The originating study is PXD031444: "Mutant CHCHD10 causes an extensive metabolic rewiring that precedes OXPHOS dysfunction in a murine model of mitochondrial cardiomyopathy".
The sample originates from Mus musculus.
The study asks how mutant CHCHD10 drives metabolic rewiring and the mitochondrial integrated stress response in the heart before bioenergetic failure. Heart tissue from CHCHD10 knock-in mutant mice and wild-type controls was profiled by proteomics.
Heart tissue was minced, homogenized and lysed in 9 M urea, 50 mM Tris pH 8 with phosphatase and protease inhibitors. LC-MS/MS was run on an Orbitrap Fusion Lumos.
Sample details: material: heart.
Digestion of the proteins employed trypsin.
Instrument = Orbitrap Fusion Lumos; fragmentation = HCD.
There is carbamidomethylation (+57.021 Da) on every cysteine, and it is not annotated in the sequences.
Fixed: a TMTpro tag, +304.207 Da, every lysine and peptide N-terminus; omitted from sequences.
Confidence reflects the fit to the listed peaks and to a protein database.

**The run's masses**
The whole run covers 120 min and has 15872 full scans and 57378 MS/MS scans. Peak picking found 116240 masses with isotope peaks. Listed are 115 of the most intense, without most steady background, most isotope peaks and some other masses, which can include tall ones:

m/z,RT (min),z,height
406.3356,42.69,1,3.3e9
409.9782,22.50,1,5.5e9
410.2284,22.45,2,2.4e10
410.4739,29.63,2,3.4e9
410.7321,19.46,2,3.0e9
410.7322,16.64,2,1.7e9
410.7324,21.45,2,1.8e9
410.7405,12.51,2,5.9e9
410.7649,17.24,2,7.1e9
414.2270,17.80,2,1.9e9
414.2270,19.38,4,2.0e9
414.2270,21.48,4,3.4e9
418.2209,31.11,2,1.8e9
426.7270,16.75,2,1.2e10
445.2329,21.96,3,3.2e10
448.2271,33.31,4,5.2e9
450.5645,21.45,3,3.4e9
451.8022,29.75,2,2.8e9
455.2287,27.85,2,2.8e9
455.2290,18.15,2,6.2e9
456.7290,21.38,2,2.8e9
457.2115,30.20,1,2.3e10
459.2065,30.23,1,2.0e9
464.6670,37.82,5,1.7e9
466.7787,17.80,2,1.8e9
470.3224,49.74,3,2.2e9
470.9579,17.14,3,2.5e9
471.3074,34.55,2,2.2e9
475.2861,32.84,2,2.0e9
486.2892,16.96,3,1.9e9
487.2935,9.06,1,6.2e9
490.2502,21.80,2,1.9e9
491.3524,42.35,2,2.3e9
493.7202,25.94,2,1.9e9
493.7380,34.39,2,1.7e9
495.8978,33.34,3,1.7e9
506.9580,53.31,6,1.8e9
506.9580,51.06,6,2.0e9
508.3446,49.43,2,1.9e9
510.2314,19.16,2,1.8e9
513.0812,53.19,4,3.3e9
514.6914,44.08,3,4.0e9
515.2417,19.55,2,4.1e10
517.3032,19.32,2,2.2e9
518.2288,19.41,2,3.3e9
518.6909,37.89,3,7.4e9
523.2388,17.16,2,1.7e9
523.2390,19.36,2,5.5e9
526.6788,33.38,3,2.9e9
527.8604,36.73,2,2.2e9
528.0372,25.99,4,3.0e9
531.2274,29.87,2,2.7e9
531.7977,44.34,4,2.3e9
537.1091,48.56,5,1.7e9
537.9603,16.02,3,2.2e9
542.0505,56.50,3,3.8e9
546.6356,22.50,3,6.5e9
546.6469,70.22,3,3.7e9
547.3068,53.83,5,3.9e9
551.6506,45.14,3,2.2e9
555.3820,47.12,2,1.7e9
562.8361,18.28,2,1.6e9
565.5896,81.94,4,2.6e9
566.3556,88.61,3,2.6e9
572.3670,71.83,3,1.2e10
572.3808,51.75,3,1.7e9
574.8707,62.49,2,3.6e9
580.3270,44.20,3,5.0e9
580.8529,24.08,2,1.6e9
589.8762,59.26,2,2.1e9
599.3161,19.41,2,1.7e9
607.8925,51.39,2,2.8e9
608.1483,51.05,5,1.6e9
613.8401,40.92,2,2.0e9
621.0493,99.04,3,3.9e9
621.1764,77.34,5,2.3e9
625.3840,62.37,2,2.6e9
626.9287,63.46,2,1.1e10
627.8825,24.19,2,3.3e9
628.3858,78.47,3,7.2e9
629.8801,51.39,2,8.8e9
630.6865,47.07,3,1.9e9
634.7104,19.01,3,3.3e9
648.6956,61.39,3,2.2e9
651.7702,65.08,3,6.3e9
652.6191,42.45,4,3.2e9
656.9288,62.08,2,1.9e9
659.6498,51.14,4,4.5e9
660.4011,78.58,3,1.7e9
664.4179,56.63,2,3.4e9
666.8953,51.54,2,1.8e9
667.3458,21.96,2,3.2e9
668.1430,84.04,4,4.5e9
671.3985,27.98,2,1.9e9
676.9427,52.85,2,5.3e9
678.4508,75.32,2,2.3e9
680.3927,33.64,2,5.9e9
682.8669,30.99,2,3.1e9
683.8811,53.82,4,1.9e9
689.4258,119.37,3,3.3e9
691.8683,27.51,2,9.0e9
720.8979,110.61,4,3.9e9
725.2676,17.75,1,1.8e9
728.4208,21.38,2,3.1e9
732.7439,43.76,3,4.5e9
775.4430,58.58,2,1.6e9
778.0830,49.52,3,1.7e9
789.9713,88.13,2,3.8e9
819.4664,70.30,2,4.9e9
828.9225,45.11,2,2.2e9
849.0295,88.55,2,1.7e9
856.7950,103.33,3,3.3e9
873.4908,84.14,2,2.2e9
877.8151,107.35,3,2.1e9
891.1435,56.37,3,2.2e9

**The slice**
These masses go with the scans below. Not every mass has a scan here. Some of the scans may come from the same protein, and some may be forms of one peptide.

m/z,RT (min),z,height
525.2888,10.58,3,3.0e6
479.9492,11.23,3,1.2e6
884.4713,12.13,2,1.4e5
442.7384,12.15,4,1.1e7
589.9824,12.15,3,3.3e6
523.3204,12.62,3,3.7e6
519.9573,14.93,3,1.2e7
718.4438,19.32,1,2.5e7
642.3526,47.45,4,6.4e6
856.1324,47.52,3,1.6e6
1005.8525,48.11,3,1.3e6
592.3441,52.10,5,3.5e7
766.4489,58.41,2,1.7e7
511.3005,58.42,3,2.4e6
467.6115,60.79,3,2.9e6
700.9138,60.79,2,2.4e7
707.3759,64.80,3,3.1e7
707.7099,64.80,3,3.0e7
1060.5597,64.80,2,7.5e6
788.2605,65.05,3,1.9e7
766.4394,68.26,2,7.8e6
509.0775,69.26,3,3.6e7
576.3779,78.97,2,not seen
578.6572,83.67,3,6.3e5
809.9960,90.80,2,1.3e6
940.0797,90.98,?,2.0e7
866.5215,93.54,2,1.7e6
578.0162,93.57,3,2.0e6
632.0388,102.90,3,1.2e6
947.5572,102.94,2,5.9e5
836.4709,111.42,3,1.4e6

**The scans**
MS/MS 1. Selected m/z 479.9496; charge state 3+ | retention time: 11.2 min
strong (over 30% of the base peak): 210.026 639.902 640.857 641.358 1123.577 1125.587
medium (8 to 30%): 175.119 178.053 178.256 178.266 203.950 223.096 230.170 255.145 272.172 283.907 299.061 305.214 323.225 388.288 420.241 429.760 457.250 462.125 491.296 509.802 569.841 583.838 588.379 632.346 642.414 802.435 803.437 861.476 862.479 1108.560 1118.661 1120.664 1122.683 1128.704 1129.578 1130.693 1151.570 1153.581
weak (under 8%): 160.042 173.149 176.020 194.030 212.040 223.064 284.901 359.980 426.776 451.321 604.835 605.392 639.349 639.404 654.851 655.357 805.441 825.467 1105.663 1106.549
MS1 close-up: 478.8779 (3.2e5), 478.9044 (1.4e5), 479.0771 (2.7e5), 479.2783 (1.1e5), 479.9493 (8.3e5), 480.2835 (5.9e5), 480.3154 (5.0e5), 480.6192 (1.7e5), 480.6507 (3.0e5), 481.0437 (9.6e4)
Top hit: DKEGQPR (prob. 90%)
What each peak is:
| m/z | ion |
|---|---|
| 175.119 | y(1)+ |
| 255.145 | y(2)-NH3+ |
| 272.172 | y(2)+ |
| 305.214 | cleaved tag |
| 420.241 | b(1)+ |
| 426.776 | b(2)++ |
| 457.250 | y(4)+ |
| 491.296 | b(3)++ |
| 509.802 | y(6)++ |
| 583.838 | b(5)++ |

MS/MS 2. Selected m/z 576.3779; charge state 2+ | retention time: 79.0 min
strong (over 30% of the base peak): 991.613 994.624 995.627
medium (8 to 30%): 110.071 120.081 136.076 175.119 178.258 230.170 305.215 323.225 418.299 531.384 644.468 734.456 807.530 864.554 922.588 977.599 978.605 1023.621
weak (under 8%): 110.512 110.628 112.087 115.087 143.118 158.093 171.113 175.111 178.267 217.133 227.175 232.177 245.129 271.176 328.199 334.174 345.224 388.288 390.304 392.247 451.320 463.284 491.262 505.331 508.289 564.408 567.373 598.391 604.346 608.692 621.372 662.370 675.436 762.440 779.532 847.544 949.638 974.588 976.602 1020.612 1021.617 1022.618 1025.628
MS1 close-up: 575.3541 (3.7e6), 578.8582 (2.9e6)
Top hit: LLLYGLR (prob. 99%)
What each peak is:
| m/z | ion |
|---|---|
| 112.087 | imm. R-NH3 |
| 136.076 | imm. Y |
| 158.093 | y(1)-NH3+ |
| 175.119 | y(1)+ |
| 271.176 | y(2)-NH3+ |
| 305.215 | cleaved tag |
| 328.199 | y(3)-NH3+ |
| 334.174 | int. LYG |
| 345.224 | y(3)+ |
| 390.304 | a(1)+ |
| 418.299 | b(1)+ |
| 491.262 | y(4)-NH3+ |
| 508.289 | y(4)+ |
| 531.384 | b(2)+ |
| 567.373 | precursor-H2O++ |
| 604.346 | y(5)-NH3+ |
| 621.372 | y(5)+ |
| 644.468 | b(3)+ |
| 734.456 | y(6)+ |
| 779.532 | a(4)+ |
| 807.530 | b(4)+ |
| 864.554 | b(5)+ |

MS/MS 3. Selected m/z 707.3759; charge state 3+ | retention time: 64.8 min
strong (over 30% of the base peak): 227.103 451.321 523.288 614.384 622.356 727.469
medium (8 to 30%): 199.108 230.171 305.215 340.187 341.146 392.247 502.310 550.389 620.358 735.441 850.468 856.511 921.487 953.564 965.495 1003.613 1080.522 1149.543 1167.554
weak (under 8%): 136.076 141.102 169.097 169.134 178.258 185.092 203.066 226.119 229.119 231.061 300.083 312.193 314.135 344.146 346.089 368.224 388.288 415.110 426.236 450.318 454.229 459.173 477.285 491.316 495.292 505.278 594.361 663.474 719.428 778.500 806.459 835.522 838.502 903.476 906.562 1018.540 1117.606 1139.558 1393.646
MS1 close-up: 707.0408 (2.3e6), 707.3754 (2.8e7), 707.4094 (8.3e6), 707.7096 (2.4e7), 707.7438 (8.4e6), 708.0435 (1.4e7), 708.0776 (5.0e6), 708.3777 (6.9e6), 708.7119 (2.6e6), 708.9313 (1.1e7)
Top hit: SMVLDDDSPEIYK (prob. 99%)
What each peak is:
| m/z | ion |
|---|---|
| 136.076 | imm. Y |
| 185.092 | int. SP |
| 199.108 | int. PE-CO |
| 203.066 | int. DS |
| 227.103 | int. PE |
| 229.119 | int. LD |
| 231.061 | int. DD |
| 305.215 | cleaved tag |
| 314.135 | int. SPE |
| 340.187 | int. PEI |
| 344.146 | int. LDD |
| 346.089 | int. DDD |
| 392.247 | b(1)+ |
| 451.321 | y(1)+ |
| 459.173 | int. LDDD |
| 477.285 | y(5)++ |
| 495.292 | a(2)+ |
| 505.278 | b(2)-H2O+ |
| 523.288 | b(2)+ |
| 594.361 | a(3)+ |
| 614.384 | y(2)+ |
| 622.356 | b(3)+ |
| 727.469 | y(3)+ |
| 735.441 | b(4)+ |
| 838.502 | y(4)-H2O+ |
| 850.468 | b(5)+ |
| 856.511 | y(4)+ |
| 953.564 | y(5)+ |
| 965.495 | b(6)+ |
| 1080.522 | b(7)+ |
| 1139.558 | a(8)+ |
| 1149.543 | b(8)-H2O+ |
| 1167.554 | b(8)+ |
| 1393.646 | b(10)+ |
Probable co-eluting peptide: SVEVSDPVPAGDLVK (3+), giving b(2)+ 491.316, y(2)+ 550.389, b(3)+ 620.358, y(3)+ 663.474, b(4)+ 719.428, y(4)+ 778.500, b(5)+ 806.459, y(5)+ 835.522, y(6)+ 906.562, b(6)+ 921.487, y(7)+ 1003.613, b(7)+ 1018.540, b(8)+ 1117.606

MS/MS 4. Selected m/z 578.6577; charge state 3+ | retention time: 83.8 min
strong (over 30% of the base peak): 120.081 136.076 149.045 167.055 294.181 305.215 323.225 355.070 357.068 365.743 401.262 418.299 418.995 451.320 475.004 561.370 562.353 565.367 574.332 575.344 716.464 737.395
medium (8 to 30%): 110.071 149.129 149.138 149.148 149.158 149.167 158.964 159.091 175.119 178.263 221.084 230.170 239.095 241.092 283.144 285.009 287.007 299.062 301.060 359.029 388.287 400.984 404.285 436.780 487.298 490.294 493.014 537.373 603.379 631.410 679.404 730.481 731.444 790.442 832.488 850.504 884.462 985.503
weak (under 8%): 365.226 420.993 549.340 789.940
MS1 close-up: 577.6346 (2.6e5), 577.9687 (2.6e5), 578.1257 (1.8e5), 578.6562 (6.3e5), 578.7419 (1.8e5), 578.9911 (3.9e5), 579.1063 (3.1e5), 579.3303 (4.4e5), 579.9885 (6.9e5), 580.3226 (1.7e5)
Top hit: LFPSTFYSAQLR (prob. 99%)
What each peak is:
| m/z | ion |
|---|---|
| 120.081 | imm. F |
| 136.076 | imm. Y |
| 175.119 | y(1)+ |
| 305.215 | cleaved tag |
| 418.299 | b(1)+ |
| 487.298 | y(4)+ |
| 537.373 | a(2)+ |
| 565.367 | b(2)+ |
| 574.332 | y(5)+ |
| 731.444 | b(4)-H2O+ |
| 737.395 | y(6)+ |
| 832.488 | b(5)-H2O+ |
| 850.504 | b(5)+ |
| 884.462 | y(7)+ |
| 985.503 | y(8)+ |

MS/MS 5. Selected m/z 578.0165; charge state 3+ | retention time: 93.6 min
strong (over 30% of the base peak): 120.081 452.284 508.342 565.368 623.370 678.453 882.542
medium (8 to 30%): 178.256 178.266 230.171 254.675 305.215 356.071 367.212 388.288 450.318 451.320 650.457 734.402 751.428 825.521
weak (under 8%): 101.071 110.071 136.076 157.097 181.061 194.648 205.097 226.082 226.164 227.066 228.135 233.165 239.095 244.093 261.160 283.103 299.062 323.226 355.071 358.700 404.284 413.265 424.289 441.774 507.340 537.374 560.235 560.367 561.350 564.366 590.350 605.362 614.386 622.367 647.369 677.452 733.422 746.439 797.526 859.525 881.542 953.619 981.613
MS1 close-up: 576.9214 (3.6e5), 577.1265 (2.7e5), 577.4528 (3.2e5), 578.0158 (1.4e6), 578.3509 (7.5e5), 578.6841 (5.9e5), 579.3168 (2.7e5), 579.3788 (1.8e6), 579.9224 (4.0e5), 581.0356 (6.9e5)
Top hit: FLLFGVQDGK (prob. 99%)
What each peak is:
| m/z | ion |
|---|---|
| 101.071 | imm. Q |
| 120.081 | imm. F |
| 157.097 | int. GV |
| 205.097 | int. FG |
| 226.164 | y(1)++ |
| 228.135 | int. VQ |
| 233.165 | int. LF-CO |
| 244.093 | int. QD |
| 254.675 | y(2)++ |
| 261.160 | int. LF |
| 305.215 | cleaved tag |
| 367.212 | y(4)-H2O++ |
| 424.289 | a(1)+ |
| 451.320 | y(1)+ |
| 452.284 | b(1)+ |
| 508.342 | y(2)+ |
| 537.374 | a(2)+ |
| 565.368 | b(2)+ |
| 605.362 | y(3)-H2O+ |
| 623.370 | y(3)+ |
| 650.457 | a(3)+ |
| 678.453 | b(3)+ |
| 733.422 | y(4)-H2O+ |
| 734.402 | y(4)-NH3+ |
| 751.428 | y(4)+ |
| 797.526 | a(4)+ |
| 825.521 | b(4)+ |
| 882.542 | b(5)+ |
| 953.619 | a(6)+ |
| 981.613 | b(6)+ |

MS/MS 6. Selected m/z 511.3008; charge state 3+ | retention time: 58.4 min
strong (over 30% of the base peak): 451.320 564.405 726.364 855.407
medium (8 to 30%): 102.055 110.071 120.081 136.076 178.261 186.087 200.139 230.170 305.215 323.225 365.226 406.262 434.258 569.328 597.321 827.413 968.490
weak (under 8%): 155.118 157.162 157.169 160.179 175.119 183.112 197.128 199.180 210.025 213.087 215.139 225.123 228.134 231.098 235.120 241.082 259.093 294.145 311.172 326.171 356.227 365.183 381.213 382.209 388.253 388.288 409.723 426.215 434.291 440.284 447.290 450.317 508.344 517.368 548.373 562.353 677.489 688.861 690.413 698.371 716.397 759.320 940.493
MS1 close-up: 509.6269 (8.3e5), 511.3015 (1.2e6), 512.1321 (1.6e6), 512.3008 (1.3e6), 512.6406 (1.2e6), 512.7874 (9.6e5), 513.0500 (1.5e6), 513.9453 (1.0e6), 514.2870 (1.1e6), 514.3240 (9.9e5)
Top hit: EYEELIK (prob. 98%)
What each peak is:
| m/z | ion |
|---|---|
| 102.055 | imm. E |
| 136.076 | imm. Y |
| 231.098 | int. EE-CO |
| 241.082 | int. EE-H2O |
| 259.093 | int. EE |
| 305.215 | cleaved tag |
| 406.262 | a(1)+ |
| 434.258 | b(1)+ |
| 434.291 | y(1)-NH3+ |
| 451.320 | y(1)+ |
| 564.405 | y(2)+ |
| 569.328 | a(2)+ |
| 597.321 | b(2)+ |
| 677.489 | y(3)+ |
| 698.371 | a(3)+ |
| 726.364 | b(3)+ |
| 827.413 | a(4)+ |
| 855.407 | b(4)+ |
| 940.493 | a(5)+ |
| 968.490 | b(5)+ |

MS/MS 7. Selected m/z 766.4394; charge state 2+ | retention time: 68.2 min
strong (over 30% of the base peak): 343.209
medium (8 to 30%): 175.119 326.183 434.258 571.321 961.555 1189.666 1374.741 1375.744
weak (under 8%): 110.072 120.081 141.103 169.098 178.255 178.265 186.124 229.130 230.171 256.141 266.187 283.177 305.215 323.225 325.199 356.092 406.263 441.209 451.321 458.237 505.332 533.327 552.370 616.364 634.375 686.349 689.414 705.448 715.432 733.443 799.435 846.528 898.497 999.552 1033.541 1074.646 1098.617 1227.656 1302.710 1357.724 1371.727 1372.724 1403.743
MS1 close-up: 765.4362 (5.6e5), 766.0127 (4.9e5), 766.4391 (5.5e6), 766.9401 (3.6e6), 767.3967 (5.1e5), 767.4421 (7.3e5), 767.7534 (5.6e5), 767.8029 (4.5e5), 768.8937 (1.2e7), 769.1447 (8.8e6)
Top hit: EVTVLDLDPAR (prob. 99%)
What each peak is:
| m/z | ion |
|---|---|
| 141.103 | int. PA-CO |
| 169.098 | int. PA |
| 175.119 | y(1)+ |
| 229.130 | y(2)-NH3+ |
| 305.215 | cleaved tag |
| 325.199 | y(3)-H2O+ |
| 326.183 | y(3)-NH3+ |
| 343.209 | y(3)+ |
| 406.263 | a(1)+ |
| 434.258 | b(1)+ |
| 441.209 | y(4)-NH3+ |
| 458.237 | y(4)+ |
| 505.332 | a(2)+ |
| 533.327 | b(2)+ |
| 571.321 | y(5)+ |
| 616.364 | b(3)-H2O+ |
| 634.375 | b(3)+ |
| 686.349 | y(6)+ |
| 705.448 | a(4)+ |
| 715.432 | b(4)-H2O+ |
| 733.443 | b(4)+ |
| 799.435 | y(7)+ |
| 846.528 | b(5)+ |
| 898.497 | y(8)+ |
| 961.555 | b(6)+ |
| 999.552 | y(9)+ |
| 1074.646 | b(7)+ |
| 1098.617 | y(10)+ |
| 1189.666 | b(8)+ |

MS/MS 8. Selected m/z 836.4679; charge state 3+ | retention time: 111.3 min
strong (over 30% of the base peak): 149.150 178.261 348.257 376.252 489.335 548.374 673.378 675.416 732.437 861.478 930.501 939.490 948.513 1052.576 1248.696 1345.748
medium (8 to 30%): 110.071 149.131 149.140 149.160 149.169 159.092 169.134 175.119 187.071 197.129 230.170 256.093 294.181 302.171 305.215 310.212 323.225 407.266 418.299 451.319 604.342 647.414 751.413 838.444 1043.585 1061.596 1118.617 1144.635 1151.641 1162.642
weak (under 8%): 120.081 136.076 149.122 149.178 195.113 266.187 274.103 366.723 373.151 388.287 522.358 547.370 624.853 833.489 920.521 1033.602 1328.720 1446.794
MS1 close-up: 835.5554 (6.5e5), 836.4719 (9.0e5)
Top hit: AIWGESLTPPVLTSFTTGGLR (prob. 99%)
What each peak is:
| m/z | ion |
|---|---|
| 120.081 | imm. F |
| 159.092 | imm. W |
| 169.134 | int. PV-CO |
| 175.119 | y(1)+ |
| 187.071 | int. GE |
| 195.113 | int. PP |
| 197.129 | int. PV |
| 256.093 | int. GES-H2O |
| 274.103 | int. GES |
| 294.181 | int. PPV |
| 302.171 | int. SLT |
| 305.215 | cleaved tag |
| 310.212 | int. PVL |
| 348.257 | a(1)+ |
| 373.151 | int. WGE |
| 376.252 | b(1)+ |
| 407.266 | int. PPVL |
| 489.335 | b(2)+ |
| 604.342 | y(6)+ |
| 624.853 | y(12)++ |
| 647.414 | a(3)+ |
| 673.378 | y(13)++ |
| 675.416 | b(3)+ |
| 732.437 | b(4)+ |
| 751.413 | y(7)+ |
| 833.489 | a(5)+ |
| 838.444 | y(8)+ |
| 861.478 | b(5)+ |
| 920.521 | a(6)+ |
| 930.501 | b(6)-H2O+ |
| 939.490 | y(9)+ |
| 948.513 | b(6)+ |
| 1033.602 | a(7)+ |
| 1043.585 | b(7)-H2O+ |
| 1052.576 | y(10)+ |
| 1061.596 | b(7)+ |
| 1144.635 | b(8)-H2O+ |
| 1151.641 | y(11)+ |
| 1162.642 | b(8)+ |
| 1248.696 | y(12)+ |
| 1328.720 | y(13)-NH3+ |
| 1345.748 | y(13)+ |
| 1446.794 | y(14)+ |

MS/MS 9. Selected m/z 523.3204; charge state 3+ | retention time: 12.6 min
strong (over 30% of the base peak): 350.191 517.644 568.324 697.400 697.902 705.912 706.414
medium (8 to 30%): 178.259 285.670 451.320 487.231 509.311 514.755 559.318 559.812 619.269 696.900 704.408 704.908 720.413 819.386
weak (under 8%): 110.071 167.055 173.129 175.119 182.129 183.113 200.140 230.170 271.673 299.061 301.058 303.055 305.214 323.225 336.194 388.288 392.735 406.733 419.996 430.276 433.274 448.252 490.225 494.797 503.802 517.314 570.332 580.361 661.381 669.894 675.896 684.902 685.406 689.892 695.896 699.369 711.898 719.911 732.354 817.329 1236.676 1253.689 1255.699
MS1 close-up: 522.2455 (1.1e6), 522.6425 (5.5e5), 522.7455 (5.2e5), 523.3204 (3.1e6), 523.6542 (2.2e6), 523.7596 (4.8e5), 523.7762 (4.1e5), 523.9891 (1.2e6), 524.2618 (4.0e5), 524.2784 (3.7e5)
Top hit: RRIEEEK (prob. 45%) or RRLEEEK (prob. 45%) or something unlisted (prob. 10%)
Leucine and isoleucine cannot be told apart here.
What each peak is for the first candidate:
| m/z | ion |
|---|---|
| 305.214 | cleaved tag |
| 430.276 | b(4)++ |
| 451.320 | y(1)+ |
| 494.797 | b(5)++ |
| 517.314 | precursor-H2O+++ |
| 517.644 | precursor-NH3+++ |
| 559.318 | b(6)++ |
| 580.361 | y(2)+ |

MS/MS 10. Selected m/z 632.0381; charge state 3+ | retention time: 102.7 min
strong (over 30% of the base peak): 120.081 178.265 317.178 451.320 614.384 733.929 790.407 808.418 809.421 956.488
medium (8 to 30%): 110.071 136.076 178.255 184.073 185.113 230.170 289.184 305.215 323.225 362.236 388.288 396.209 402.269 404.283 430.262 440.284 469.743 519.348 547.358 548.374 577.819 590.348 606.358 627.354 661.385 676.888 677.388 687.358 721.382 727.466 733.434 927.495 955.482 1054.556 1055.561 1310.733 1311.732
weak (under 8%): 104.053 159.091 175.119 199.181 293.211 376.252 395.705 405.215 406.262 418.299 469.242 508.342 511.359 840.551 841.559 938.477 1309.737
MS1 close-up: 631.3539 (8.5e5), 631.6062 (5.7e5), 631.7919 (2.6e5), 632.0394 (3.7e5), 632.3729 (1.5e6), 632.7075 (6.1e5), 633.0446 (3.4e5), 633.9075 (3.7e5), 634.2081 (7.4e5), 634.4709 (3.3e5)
Top hit: GPFDSFVILYK (prob. 99%)
What each peak is:
| m/z | ion |
|---|---|
| 120.081 | imm. F |
| 136.076 | imm. Y |
| 305.215 | cleaved tag |
| 362.236 | b(1)+ |
| 451.320 | y(1)+ |
| 606.358 | b(3)+ |
| 614.384 | y(2)+ |
| 721.382 | b(4)+ |
| 727.466 | y(3)+ |
| 790.407 | b(5)-H2O+ |
| 808.418 | b(5)+ |
| 809.421 | b(5)+ 13C |
| 840.551 | y(4)+ |
| 841.559 | y(4)+ 13C |
| 927.495 | a(6)+ |
| 955.482 | b(6)+ |
| 1054.556 | b(7)+ |

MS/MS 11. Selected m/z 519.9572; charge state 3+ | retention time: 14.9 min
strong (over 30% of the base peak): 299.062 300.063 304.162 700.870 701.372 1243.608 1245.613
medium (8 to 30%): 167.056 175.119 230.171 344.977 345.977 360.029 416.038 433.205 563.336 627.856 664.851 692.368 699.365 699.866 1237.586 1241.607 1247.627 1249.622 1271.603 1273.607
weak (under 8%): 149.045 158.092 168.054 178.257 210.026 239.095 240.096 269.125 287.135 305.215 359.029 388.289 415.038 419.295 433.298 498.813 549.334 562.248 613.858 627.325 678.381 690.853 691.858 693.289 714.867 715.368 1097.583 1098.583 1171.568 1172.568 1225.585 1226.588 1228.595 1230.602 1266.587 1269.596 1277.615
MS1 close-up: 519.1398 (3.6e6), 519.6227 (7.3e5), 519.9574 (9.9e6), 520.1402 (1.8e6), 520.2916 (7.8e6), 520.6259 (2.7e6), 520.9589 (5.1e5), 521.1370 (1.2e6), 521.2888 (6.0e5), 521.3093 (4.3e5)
Top hit: QKMEEER (prob. 99%)
What each peak is:
| m/z | ion |
|---|---|
| 158.092 | y(1)-NH3+ |
| 175.119 | y(1)+ |
| 287.135 | y(2)-NH3+ |
| 304.162 | y(2)+ |
| 305.215 | cleaved tag |
| 433.205 | y(3)+ |
| 498.813 | b(3)++ |
| 562.248 | y(4)+ |
| 563.336 | b(4)++ |
| 627.856 | b(5)++ |
| 693.289 | y(5)+ |

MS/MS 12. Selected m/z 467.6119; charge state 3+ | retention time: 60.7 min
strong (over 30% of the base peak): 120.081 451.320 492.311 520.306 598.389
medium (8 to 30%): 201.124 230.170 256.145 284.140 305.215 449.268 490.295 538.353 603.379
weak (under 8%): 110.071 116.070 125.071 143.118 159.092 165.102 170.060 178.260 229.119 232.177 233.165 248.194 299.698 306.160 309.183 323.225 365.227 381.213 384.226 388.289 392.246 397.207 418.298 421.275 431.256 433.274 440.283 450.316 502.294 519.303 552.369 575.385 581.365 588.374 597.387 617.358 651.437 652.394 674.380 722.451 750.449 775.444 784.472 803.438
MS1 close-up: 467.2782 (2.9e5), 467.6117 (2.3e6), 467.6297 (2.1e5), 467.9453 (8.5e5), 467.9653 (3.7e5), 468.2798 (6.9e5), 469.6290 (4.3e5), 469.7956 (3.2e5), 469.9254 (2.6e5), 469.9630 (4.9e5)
Top hit: SGAPWFK (prob. 99%)
What each peak is:
| m/z | ion |
|---|---|
| 120.081 | imm. F |
| 159.092 | imm. W |
| 256.145 | int. PW-CO |
| 284.140 | int. PW |
| 299.698 | y(2)++ |
| 305.215 | cleaved tag |
| 384.226 | y(3)-NH3++ |
| 392.246 | b(1)+ |
| 421.275 | a(2)+ |
| 431.256 | b(2)-H2O+ |
| 449.268 | b(2)+ |
| 451.320 | y(1)+ |
| 492.311 | a(3)+ |
| 502.294 | b(3)-H2O+ |
| 520.306 | b(3)+ |
| 581.365 | y(2)-NH3+ |
| 598.389 | y(2)+ |
| 617.358 | b(4)+ |
| 775.444 | a(5)+ |
| 784.472 | y(3)+ |
| 803.438 | b(5)+ |

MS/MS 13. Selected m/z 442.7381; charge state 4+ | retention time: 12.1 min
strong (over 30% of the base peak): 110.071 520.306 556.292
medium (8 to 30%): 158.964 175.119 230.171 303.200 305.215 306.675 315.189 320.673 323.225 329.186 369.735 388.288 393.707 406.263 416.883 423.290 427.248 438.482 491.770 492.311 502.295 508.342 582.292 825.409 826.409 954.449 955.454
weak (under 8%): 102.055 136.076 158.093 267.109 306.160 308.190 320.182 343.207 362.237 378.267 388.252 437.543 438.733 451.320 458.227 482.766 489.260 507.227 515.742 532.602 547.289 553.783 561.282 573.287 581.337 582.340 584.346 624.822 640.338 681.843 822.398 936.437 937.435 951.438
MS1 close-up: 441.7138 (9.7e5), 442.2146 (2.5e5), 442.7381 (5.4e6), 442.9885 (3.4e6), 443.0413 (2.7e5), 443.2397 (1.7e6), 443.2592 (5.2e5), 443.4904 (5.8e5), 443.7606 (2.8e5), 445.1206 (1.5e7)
Top hit: TNHEEDKMR (prob. 99%)
What each peak is:
| m/z | ion |
|---|---|
| 102.055 | imm. E |
| 110.071 | imm. H |
| 158.093 | y(1)-NH3+ |
| 175.119 | y(1)+ |
| 267.109 | int. HE |
| 305.215 | cleaved tag |
| 306.160 | y(2)+ |
| 320.182 | b(3)-H2O++ |
| 320.673 | b(3)-NH3++ |
| 329.186 | b(3)++ |
| 369.735 | y(3)++ |
| 378.267 | a(1)+ |
| 393.707 | b(4)++ |
| 406.263 | b(1)+ |
| 416.883 | y(7)+++ |
| 427.248 | y(4)++ |
| 438.482 | precursor-NH3++++ |
| 438.733 | precursor-NH3++++ 13C |
| 458.227 | b(5)++ |
| 482.766 | y(5)-H2O++ |
| 491.770 | y(5)++ |
| 492.311 | a(2)+ |
| 502.295 | b(2)-H2O+ |
| 507.227 | b(6)-NH3++ |
| 515.742 | b(6)++ |
| 520.306 | b(2)+ |
| 547.289 | y(6)-H2O++ |
| 556.292 | y(6)++ |
| 624.822 | y(7)++ |
| 640.338 | b(3)-NH3+ |
| 681.843 | y(8)++ |

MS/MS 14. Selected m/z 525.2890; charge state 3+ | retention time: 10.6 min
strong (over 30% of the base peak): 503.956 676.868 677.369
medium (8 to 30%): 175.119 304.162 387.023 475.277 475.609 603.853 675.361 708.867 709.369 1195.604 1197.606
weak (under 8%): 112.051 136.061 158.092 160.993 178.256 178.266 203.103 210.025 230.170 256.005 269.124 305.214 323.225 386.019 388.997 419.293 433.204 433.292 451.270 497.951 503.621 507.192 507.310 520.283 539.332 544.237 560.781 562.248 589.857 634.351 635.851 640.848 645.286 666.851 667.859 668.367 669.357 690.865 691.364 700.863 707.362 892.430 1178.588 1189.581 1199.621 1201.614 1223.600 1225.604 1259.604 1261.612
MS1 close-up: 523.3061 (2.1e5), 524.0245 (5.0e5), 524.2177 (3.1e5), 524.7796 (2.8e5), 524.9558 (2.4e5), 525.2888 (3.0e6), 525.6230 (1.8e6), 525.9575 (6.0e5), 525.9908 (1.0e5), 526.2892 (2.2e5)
Against scan 11, the neutral mass is about 16.00 Da heavier. Recurring here: scan 11's y(1)+, y(2)+, y(3)+ and y(4)+. Moved by the same mass, divided by the ion's charge: scan 11's b(5)++ to 635.851.
Top hit: QKM[Oxidation]EEER (prob. 90%)
What each peak is:
| m/z | ion |
|---|---|
| 158.092 | y(1)-NH3+ |
| 175.119 | y(1)+ |
| 304.162 | y(2)+ |
| 305.214 | cleaved tag |
| 433.204 | y(3)+ |
| 433.292 | b(2)++ |
| 503.956 | precursor-CH4SO+++ |
| 544.237 | y(4)-H2O+ |
| 562.248 | y(4)+ |
| 635.851 | b(5)++ |
| 645.286 | y(5)-CH4SO+ |
| 691.364 | b(6)-H2O++ |

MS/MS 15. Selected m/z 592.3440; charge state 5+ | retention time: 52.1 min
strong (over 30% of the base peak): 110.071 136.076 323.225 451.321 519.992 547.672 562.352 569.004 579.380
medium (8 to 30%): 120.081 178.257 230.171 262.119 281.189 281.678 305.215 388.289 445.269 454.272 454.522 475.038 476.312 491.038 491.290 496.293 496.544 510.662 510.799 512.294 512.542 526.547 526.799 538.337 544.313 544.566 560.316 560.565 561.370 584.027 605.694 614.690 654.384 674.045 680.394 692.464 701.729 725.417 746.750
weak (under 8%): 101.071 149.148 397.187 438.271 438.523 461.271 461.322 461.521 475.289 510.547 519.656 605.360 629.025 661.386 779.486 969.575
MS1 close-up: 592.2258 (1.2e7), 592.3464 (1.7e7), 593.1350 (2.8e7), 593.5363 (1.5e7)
Top hit: no confident match

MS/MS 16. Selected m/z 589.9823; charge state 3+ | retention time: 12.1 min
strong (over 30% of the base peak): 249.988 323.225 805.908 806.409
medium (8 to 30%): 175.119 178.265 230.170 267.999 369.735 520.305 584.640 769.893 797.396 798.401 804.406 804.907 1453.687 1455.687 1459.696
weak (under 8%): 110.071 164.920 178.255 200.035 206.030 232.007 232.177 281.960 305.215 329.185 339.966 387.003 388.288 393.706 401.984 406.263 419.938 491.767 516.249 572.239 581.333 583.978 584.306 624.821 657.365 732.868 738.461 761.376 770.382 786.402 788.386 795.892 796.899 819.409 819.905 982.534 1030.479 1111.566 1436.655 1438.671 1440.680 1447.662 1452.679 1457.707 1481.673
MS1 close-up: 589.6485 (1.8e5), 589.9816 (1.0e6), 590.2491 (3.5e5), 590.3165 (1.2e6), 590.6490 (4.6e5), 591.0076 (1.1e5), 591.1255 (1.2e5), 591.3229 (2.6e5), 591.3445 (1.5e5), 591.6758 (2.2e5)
Same neutral mass as scan 13, in a different charge state and at about the same time. Recurring here: that scan's b(1)+, b(2)+, b(3)++, b(4)++, y(1)+, y(3)++, y(5)++ and y(7)++.
Top hit: TNHEEDKMR (prob. 90%)
What each peak is:
| m/z | ion |
|---|---|
| 110.071 | imm. H |
| 175.119 | y(1)+ |
| 305.215 | cleaved tag |
| 329.185 | b(3)++ |
| 369.735 | y(3)++ |
| 393.706 | b(4)++ |
| 406.263 | b(1)+ |
| 491.767 | y(5)++ |
| 520.305 | b(2)+ |
| 583.978 | precursor-H2O+++ |
| 584.306 | precursor-NH3+++ |
| 624.821 | y(7)++ |
| 657.365 | b(3)+ |
| 738.461 | y(3)+ |
| 786.402 | b(4)+ |
| 982.534 | y(5)+ |
| 1030.479 | b(6)+ |
| 1111.566 | y(6)+ |

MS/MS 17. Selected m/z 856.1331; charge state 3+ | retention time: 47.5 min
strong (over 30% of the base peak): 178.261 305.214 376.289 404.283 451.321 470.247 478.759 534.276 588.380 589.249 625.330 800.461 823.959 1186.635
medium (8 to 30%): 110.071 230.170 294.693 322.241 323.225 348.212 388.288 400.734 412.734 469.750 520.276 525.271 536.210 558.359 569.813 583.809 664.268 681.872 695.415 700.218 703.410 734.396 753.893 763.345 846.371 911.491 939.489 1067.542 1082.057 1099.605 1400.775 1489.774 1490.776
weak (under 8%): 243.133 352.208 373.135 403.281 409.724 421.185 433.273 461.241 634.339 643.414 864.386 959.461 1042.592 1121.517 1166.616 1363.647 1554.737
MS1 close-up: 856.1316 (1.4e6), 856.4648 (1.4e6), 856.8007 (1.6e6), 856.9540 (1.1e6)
Top hit: VPGHEDQVTISGLEPDHK (prob. 99%)
What each peak is:
| m/z | ion |
|---|---|
| 110.071 | imm. H |
| 243.133 | int. LE |
| 294.693 | y(2)++ |
| 305.214 | cleaved tag |
| 348.212 | b(4)++ |
| 352.208 | y(3)++ |
| 373.135 | int. EDQ |
| 376.289 | a(1)+ |
| 400.734 | y(4)++ |
| 404.283 | b(1)+ |
| 412.734 | b(5)++ |
| 421.185 | int. PGHE |
| 451.321 | y(1)+ |
| 461.241 | b(6)-H2O++ |
| 470.247 | b(6)++ |
| 525.271 | b(7)-H2O++ |
| 534.276 | b(7)++ |
| 536.210 | int. PGHED |
| 558.359 | b(3)+ |
| 583.809 | b(8)++ |
| 588.380 | y(2)+ |
| 625.330 | b(9)-H2O++ |
| 634.339 | b(9)++ |
| 664.268 | int. PGHEDQ |
| 681.872 | b(10)-H2O++ |
| 695.415 | b(4)+ |
| 703.410 | y(3)+ |
| 734.396 | b(11)++ |
| 753.893 | b(12)-H2O++ |
| 800.461 | y(4)+ |
| 911.491 | y(5)-H2O+ |
| 939.489 | b(6)+ |
| 1042.592 | y(6)+ |
| 1067.542 | b(7)+ |
| 1082.057 | y(17)++ |
| 1099.605 | y(7)+ |
| 1166.616 | b(8)+ |
| 1186.635 | y(8)+ |
| 1400.775 | y(10)+ |

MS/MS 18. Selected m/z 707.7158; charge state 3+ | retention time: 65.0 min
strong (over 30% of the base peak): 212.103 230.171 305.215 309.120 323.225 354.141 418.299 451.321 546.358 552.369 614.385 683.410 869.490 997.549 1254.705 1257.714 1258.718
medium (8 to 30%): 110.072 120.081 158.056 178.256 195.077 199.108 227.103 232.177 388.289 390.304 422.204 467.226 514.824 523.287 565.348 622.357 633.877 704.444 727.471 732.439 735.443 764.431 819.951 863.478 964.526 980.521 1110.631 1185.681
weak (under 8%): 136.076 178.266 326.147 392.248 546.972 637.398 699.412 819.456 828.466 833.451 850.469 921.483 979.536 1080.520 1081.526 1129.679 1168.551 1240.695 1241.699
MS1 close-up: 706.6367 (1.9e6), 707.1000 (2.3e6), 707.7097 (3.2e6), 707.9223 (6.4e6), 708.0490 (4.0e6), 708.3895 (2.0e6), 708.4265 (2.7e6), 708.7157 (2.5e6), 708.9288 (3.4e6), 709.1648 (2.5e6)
Top hit: SMVLDDDSPEIYK selected as M+1 (prob. 85%) or something unlisted (prob. 15%)
What each peak is:
| m/z | ion |
|---|---|
| 136.076 | imm. Y |
| 305.215 | cleaved tag |
| 392.248 | b(1)+ |
| 451.321 | y(1)+ |
| 523.287 | b(2)+ |
| 614.385 | y(2)+ |
| 622.357 | b(3)+ |
| 727.471 | y(3)+ |
| 735.443 | b(4)+ |
| 850.469 | b(5)+ |
| 1080.520 | b(7)+ |
| 1081.526 | b(7)+ 13C |

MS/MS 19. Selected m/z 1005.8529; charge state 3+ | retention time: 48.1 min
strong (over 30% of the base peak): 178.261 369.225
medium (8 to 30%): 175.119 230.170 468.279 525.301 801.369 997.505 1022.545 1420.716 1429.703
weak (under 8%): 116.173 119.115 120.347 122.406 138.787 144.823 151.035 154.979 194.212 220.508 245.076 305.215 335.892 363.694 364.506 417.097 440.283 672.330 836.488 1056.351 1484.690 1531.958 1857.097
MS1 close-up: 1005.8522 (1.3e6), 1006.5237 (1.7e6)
Top hit: YGPLTADGTTAAETKEESSEPPR (prob. 90%)
What each peak is:
| m/z | ion |
|---|---|
| 175.119 | y(1)+ |
| 305.215 | cleaved tag |
| 369.225 | y(3)+ |
| 440.283 | a(1)+ |
| 468.279 | b(1)+ |
| 525.301 | b(2)+ |
| 672.330 | y(6)+ |
| 801.369 | y(7)+ |
| 836.488 | b(5)+ |
| 997.505 | y(16)++ |
| 1022.545 | b(7)+ |

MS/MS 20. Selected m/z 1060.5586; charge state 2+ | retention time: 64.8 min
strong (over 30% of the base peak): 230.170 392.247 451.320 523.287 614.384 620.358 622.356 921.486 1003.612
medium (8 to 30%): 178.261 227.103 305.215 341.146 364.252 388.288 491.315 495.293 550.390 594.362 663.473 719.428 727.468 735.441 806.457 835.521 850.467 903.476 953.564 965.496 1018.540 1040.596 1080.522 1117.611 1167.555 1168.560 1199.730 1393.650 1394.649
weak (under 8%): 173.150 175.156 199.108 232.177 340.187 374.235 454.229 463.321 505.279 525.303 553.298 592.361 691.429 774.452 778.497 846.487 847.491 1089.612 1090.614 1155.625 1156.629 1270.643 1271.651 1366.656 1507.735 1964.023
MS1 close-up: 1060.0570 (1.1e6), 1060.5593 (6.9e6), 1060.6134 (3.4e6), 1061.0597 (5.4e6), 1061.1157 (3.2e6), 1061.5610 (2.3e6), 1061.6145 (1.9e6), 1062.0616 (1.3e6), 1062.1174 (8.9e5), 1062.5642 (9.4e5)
Same neutral mass as scan 3, in a different charge state and at about the same time. Shared peaks include that scan's b(6)+, b(7)+, b(8)+, b(10)+, y(1)+, y(2)+, y(3)+ and y(5)+.
Top hit: SMVLDDDSPEIYK (prob. 99%)
What each peak is:
| m/z | ion |
|---|---|
| 199.108 | int. PE-CO |
| 227.103 | int. PE |
| 305.215 | cleaved tag |
| 340.187 | int. PEI |
| 364.252 | a(1)+ |
| 392.247 | b(1)+ |
| 451.320 | y(1)+ |
| 495.293 | a(2)+ |
| 505.279 | b(2)-H2O+ |
| 523.287 | b(2)+ |
| 594.362 | a(3)+ |
| 614.384 | y(2)+ |
| 622.356 | b(3)+ |
| 727.468 | y(3)+ |
| 735.441 | b(4)+ |
| 850.467 | b(5)+ |
| 953.564 | y(5)+ |
| 965.496 | b(6)+ |
| 1040.596 | y(6)+ |
| 1080.522 | b(7)+ |
| 1155.625 | y(7)+ |
| 1156.629 | y(7)+ 13C |
| 1167.555 | b(8)+ |
| 1168.560 | b(8)+ 13C |
| 1270.643 | y(8)+ |
| 1271.651 | y(8)+ 13C |
| 1393.650 | b(10)+ |
| 1394.649 | b(10)+ 13C |
Probable co-eluting peptide: SVEVSDPVPAGDLVK (2+), giving b(2)+ 491.315, y(2)+ 550.390, b(3)+ 620.358, y(3)+ 663.473, b(4)+ 719.428, y(4)+ 778.497, b(5)+ 806.457, y(5)+ 835.521, b(6)+ 921.486, y(7)+ 1003.612, b(7)+ 1018.540, b(8)+ 1117.611, y(9)+ 1199.730

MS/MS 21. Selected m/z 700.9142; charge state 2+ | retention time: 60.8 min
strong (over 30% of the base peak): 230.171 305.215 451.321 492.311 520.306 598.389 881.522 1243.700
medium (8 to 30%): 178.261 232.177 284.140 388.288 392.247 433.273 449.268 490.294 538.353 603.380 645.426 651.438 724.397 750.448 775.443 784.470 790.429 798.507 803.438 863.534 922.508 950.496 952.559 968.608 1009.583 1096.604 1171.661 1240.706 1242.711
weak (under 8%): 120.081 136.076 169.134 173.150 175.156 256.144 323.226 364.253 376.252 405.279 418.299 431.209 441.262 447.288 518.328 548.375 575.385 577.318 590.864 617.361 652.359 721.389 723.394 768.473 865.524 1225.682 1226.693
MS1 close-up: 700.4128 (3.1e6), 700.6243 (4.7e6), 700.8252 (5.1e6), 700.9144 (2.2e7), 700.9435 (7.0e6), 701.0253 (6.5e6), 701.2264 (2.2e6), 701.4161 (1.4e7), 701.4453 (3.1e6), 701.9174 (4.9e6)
The same neutral mass as scan 12, in a different charge state and at about the same time. The peaks in common include that scan's b(1)+, b(2)+, b(3)+, b(4)+, b(5)+, y(1)+, y(2)+ and y(3)+.
Top hit: SGAPWFK (prob. 99%)
What each peak is:
| m/z | ion |
|---|---|
| 120.081 | imm. F |
| 256.144 | int. PW-CO |
| 284.140 | int. PW |
| 305.215 | cleaved tag |
| 364.253 | a(1)+ |
| 392.247 | b(1)+ |
| 431.209 | int. PWF |
| 441.262 | y(4)++ |
| 449.268 | b(2)+ |
| 451.321 | y(1)+ |
| 492.311 | a(3)+ |
| 520.306 | b(3)+ |
| 598.389 | y(2)+ |
| 617.361 | b(4)+ |
| 775.443 | a(5)+ |
| 784.470 | y(3)+ |
| 803.438 | b(5)+ |
| 881.522 | y(4)+ |
| 952.559 | y(5)+ |
| 1009.583 | y(6)+ |

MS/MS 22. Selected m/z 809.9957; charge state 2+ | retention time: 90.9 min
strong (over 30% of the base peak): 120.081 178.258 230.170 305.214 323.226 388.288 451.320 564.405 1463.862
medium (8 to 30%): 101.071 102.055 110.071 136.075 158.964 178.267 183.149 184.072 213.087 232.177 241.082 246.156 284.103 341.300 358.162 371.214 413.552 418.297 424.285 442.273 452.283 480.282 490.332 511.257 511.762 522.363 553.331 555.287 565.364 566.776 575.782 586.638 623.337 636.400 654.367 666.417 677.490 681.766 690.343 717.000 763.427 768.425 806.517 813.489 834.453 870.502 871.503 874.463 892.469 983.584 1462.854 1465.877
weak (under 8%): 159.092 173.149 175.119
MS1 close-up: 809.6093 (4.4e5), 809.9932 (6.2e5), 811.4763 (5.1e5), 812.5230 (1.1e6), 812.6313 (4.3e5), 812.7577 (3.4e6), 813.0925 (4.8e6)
Top hit: FTLFGIANK (prob. 99%)
What each peak is:
| m/z | ion |
|---|---|
| 120.081 | imm. F |
| 305.214 | cleaved tag |
| 424.285 | a(1)+ |
| 451.320 | y(1)+ |
| 452.283 | b(1)+ |
| 553.331 | b(2)+ |
| 565.364 | y(2)+ |
| 636.400 | y(3)+ |
| 666.417 | b(3)+ |
| 806.517 | y(5)+ |
| 813.489 | b(4)+ |
| 870.502 | b(5)+ |
| 983.584 | b(6)+ |

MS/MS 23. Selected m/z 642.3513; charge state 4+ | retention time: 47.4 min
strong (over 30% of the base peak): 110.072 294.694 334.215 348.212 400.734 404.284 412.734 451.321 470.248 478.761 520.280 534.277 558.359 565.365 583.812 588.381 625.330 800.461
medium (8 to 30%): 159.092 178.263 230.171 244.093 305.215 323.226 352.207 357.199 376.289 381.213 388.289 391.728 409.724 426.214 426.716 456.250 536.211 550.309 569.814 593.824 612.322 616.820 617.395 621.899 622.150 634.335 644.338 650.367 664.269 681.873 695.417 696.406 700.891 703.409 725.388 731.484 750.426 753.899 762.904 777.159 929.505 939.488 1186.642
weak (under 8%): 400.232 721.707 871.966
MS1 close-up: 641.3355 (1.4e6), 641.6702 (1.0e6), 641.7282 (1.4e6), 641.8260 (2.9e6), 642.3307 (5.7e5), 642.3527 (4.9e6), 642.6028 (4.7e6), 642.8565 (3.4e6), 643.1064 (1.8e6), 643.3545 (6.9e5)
The same neutral mass as scan 17, at another charge and at about the same time. Shared peaks include that scan's y(1)+, y(2)+, y(2)++, y(3)+, y(3)++, y(4)+, y(4)++ and y(8)+.
Top hit: VPGHEDQVTISGLEPDHK (prob. 99%)
What each peak is:
| m/z | ion |
|---|---|
| 110.072 | imm. H |
| 244.093 | int. DQ |
| 294.694 | y(2)++ |
| 305.215 | cleaved tag |
| 348.212 | b(4)++ |
| 352.207 | y(3)++ |
| 376.289 | a(1)+ |
| 391.728 | y(4)-H2O++ |
| 400.734 | y(4)++ |
| 404.284 | b(1)+ |
| 412.734 | b(5)++ |
| 451.321 | y(1)+ |
| 456.250 | y(5)-H2O++ |
| 470.248 | b(6)++ |
| 534.277 | b(7)++ |
| 536.211 | int. PGHED |
| 550.309 | y(7)++ |
| 558.359 | b(3)+ |
| 583.812 | b(8)++ |
| 588.381 | y(2)+ |
| 593.824 | y(8)++ |
| 625.330 | b(9)-H2O++ |
| 634.335 | b(9)++ |
| 650.367 | y(9)++ |
| 664.269 | int. PGHEDQ |
| 681.873 | b(10)-H2O++ |
| 695.417 | b(4)+ |
| 700.891 | y(10)++ |
| 703.409 | y(3)+ |
| 721.707 | y(17)+++ |
| 725.388 | b(11)-H2O++ |
| 750.426 | y(11)++ |
| 753.899 | b(12)-H2O++ |
| 762.904 | b(12)++ |
| 800.461 | y(4)+ |
| 871.966 | y(13)++ |
| 929.505 | y(5)+ |
| 939.488 | b(6)+ |
| 1186.642 | y(8)+ |

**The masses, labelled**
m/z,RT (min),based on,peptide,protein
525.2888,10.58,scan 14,QKM[Oxidation]EEER,Nexn
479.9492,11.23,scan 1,DKEGQPR,Tnxb
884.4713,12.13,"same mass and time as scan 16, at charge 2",TNHEEDKMR,Nexn
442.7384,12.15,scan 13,TNHEEDKMR,Nexn
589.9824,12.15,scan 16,TNHEEDKMR,Nexn
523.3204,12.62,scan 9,RRIEEEK (I or L uncertain),Nexn
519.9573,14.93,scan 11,QKMEEER,Nexn
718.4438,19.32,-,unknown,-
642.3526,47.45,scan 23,VPGHEDQVTISGLEPDHK,Tnxb
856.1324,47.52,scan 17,VPGHEDQVTISGLEPDHK,Tnxb
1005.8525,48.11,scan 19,YGPLTADGTTAAETKEESSEPPR,Tnxb
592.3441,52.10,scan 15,unknown,-
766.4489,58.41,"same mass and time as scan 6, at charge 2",EYEELIK,Nexn
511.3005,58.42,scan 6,EYEELIK,Nexn
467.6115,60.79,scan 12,SGAPWFK,Nexn
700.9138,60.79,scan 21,SGAPWFK,Nexn
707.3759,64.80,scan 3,SMVLDDDSPEIYK,Nexn
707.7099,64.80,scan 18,SMVLDDDSPEIYK selected as M+1,Nexn
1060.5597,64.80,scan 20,SMVLDDDSPEIYK,Nexn
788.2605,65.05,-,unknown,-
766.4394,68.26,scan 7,EVTVLDLDPAR,Tnxb
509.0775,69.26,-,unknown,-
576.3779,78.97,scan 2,LLLYGLR,Tnxb
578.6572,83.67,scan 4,LFPSTFYSAQLR,Tnxb
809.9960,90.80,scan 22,FTLFGIANK,Tnxb
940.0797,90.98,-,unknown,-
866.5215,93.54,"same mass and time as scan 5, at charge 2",FLLFGVQDGK,Tnxb
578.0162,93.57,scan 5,FLLFGVQDGK,Tnxb
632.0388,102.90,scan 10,GPFDSFVILYK,Tnxb
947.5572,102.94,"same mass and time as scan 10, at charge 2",GPFDSFVILYK,Tnxb
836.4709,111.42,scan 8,AIWGESLTPPVLTSFTTGGLR,Tnxb

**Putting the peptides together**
- Scans 1, 2, 4, 5, 7, 8, 10, 17, 19, 22 and 23: 10 peptides of Tenascin XB (Tnxb, A0A5F8MPH8). These scans cover residues 1423-1429, 1453-1461, 1464-1486, 1509-1519, 1641-1658, 1852-1862, 1966-1975, 2159-2165 and 4103-4135 of its 4356 residues.
- Scans 3, 6, 9, 11, 12, 13, 14, 16, 18, 20 and 21: 6 peptides of Nexilin (Nexn, Q7TPW1). These scans cover residues 136-144, 266-272, 281-293, 315-321, 361-367 and 510-516 of its 607 residues.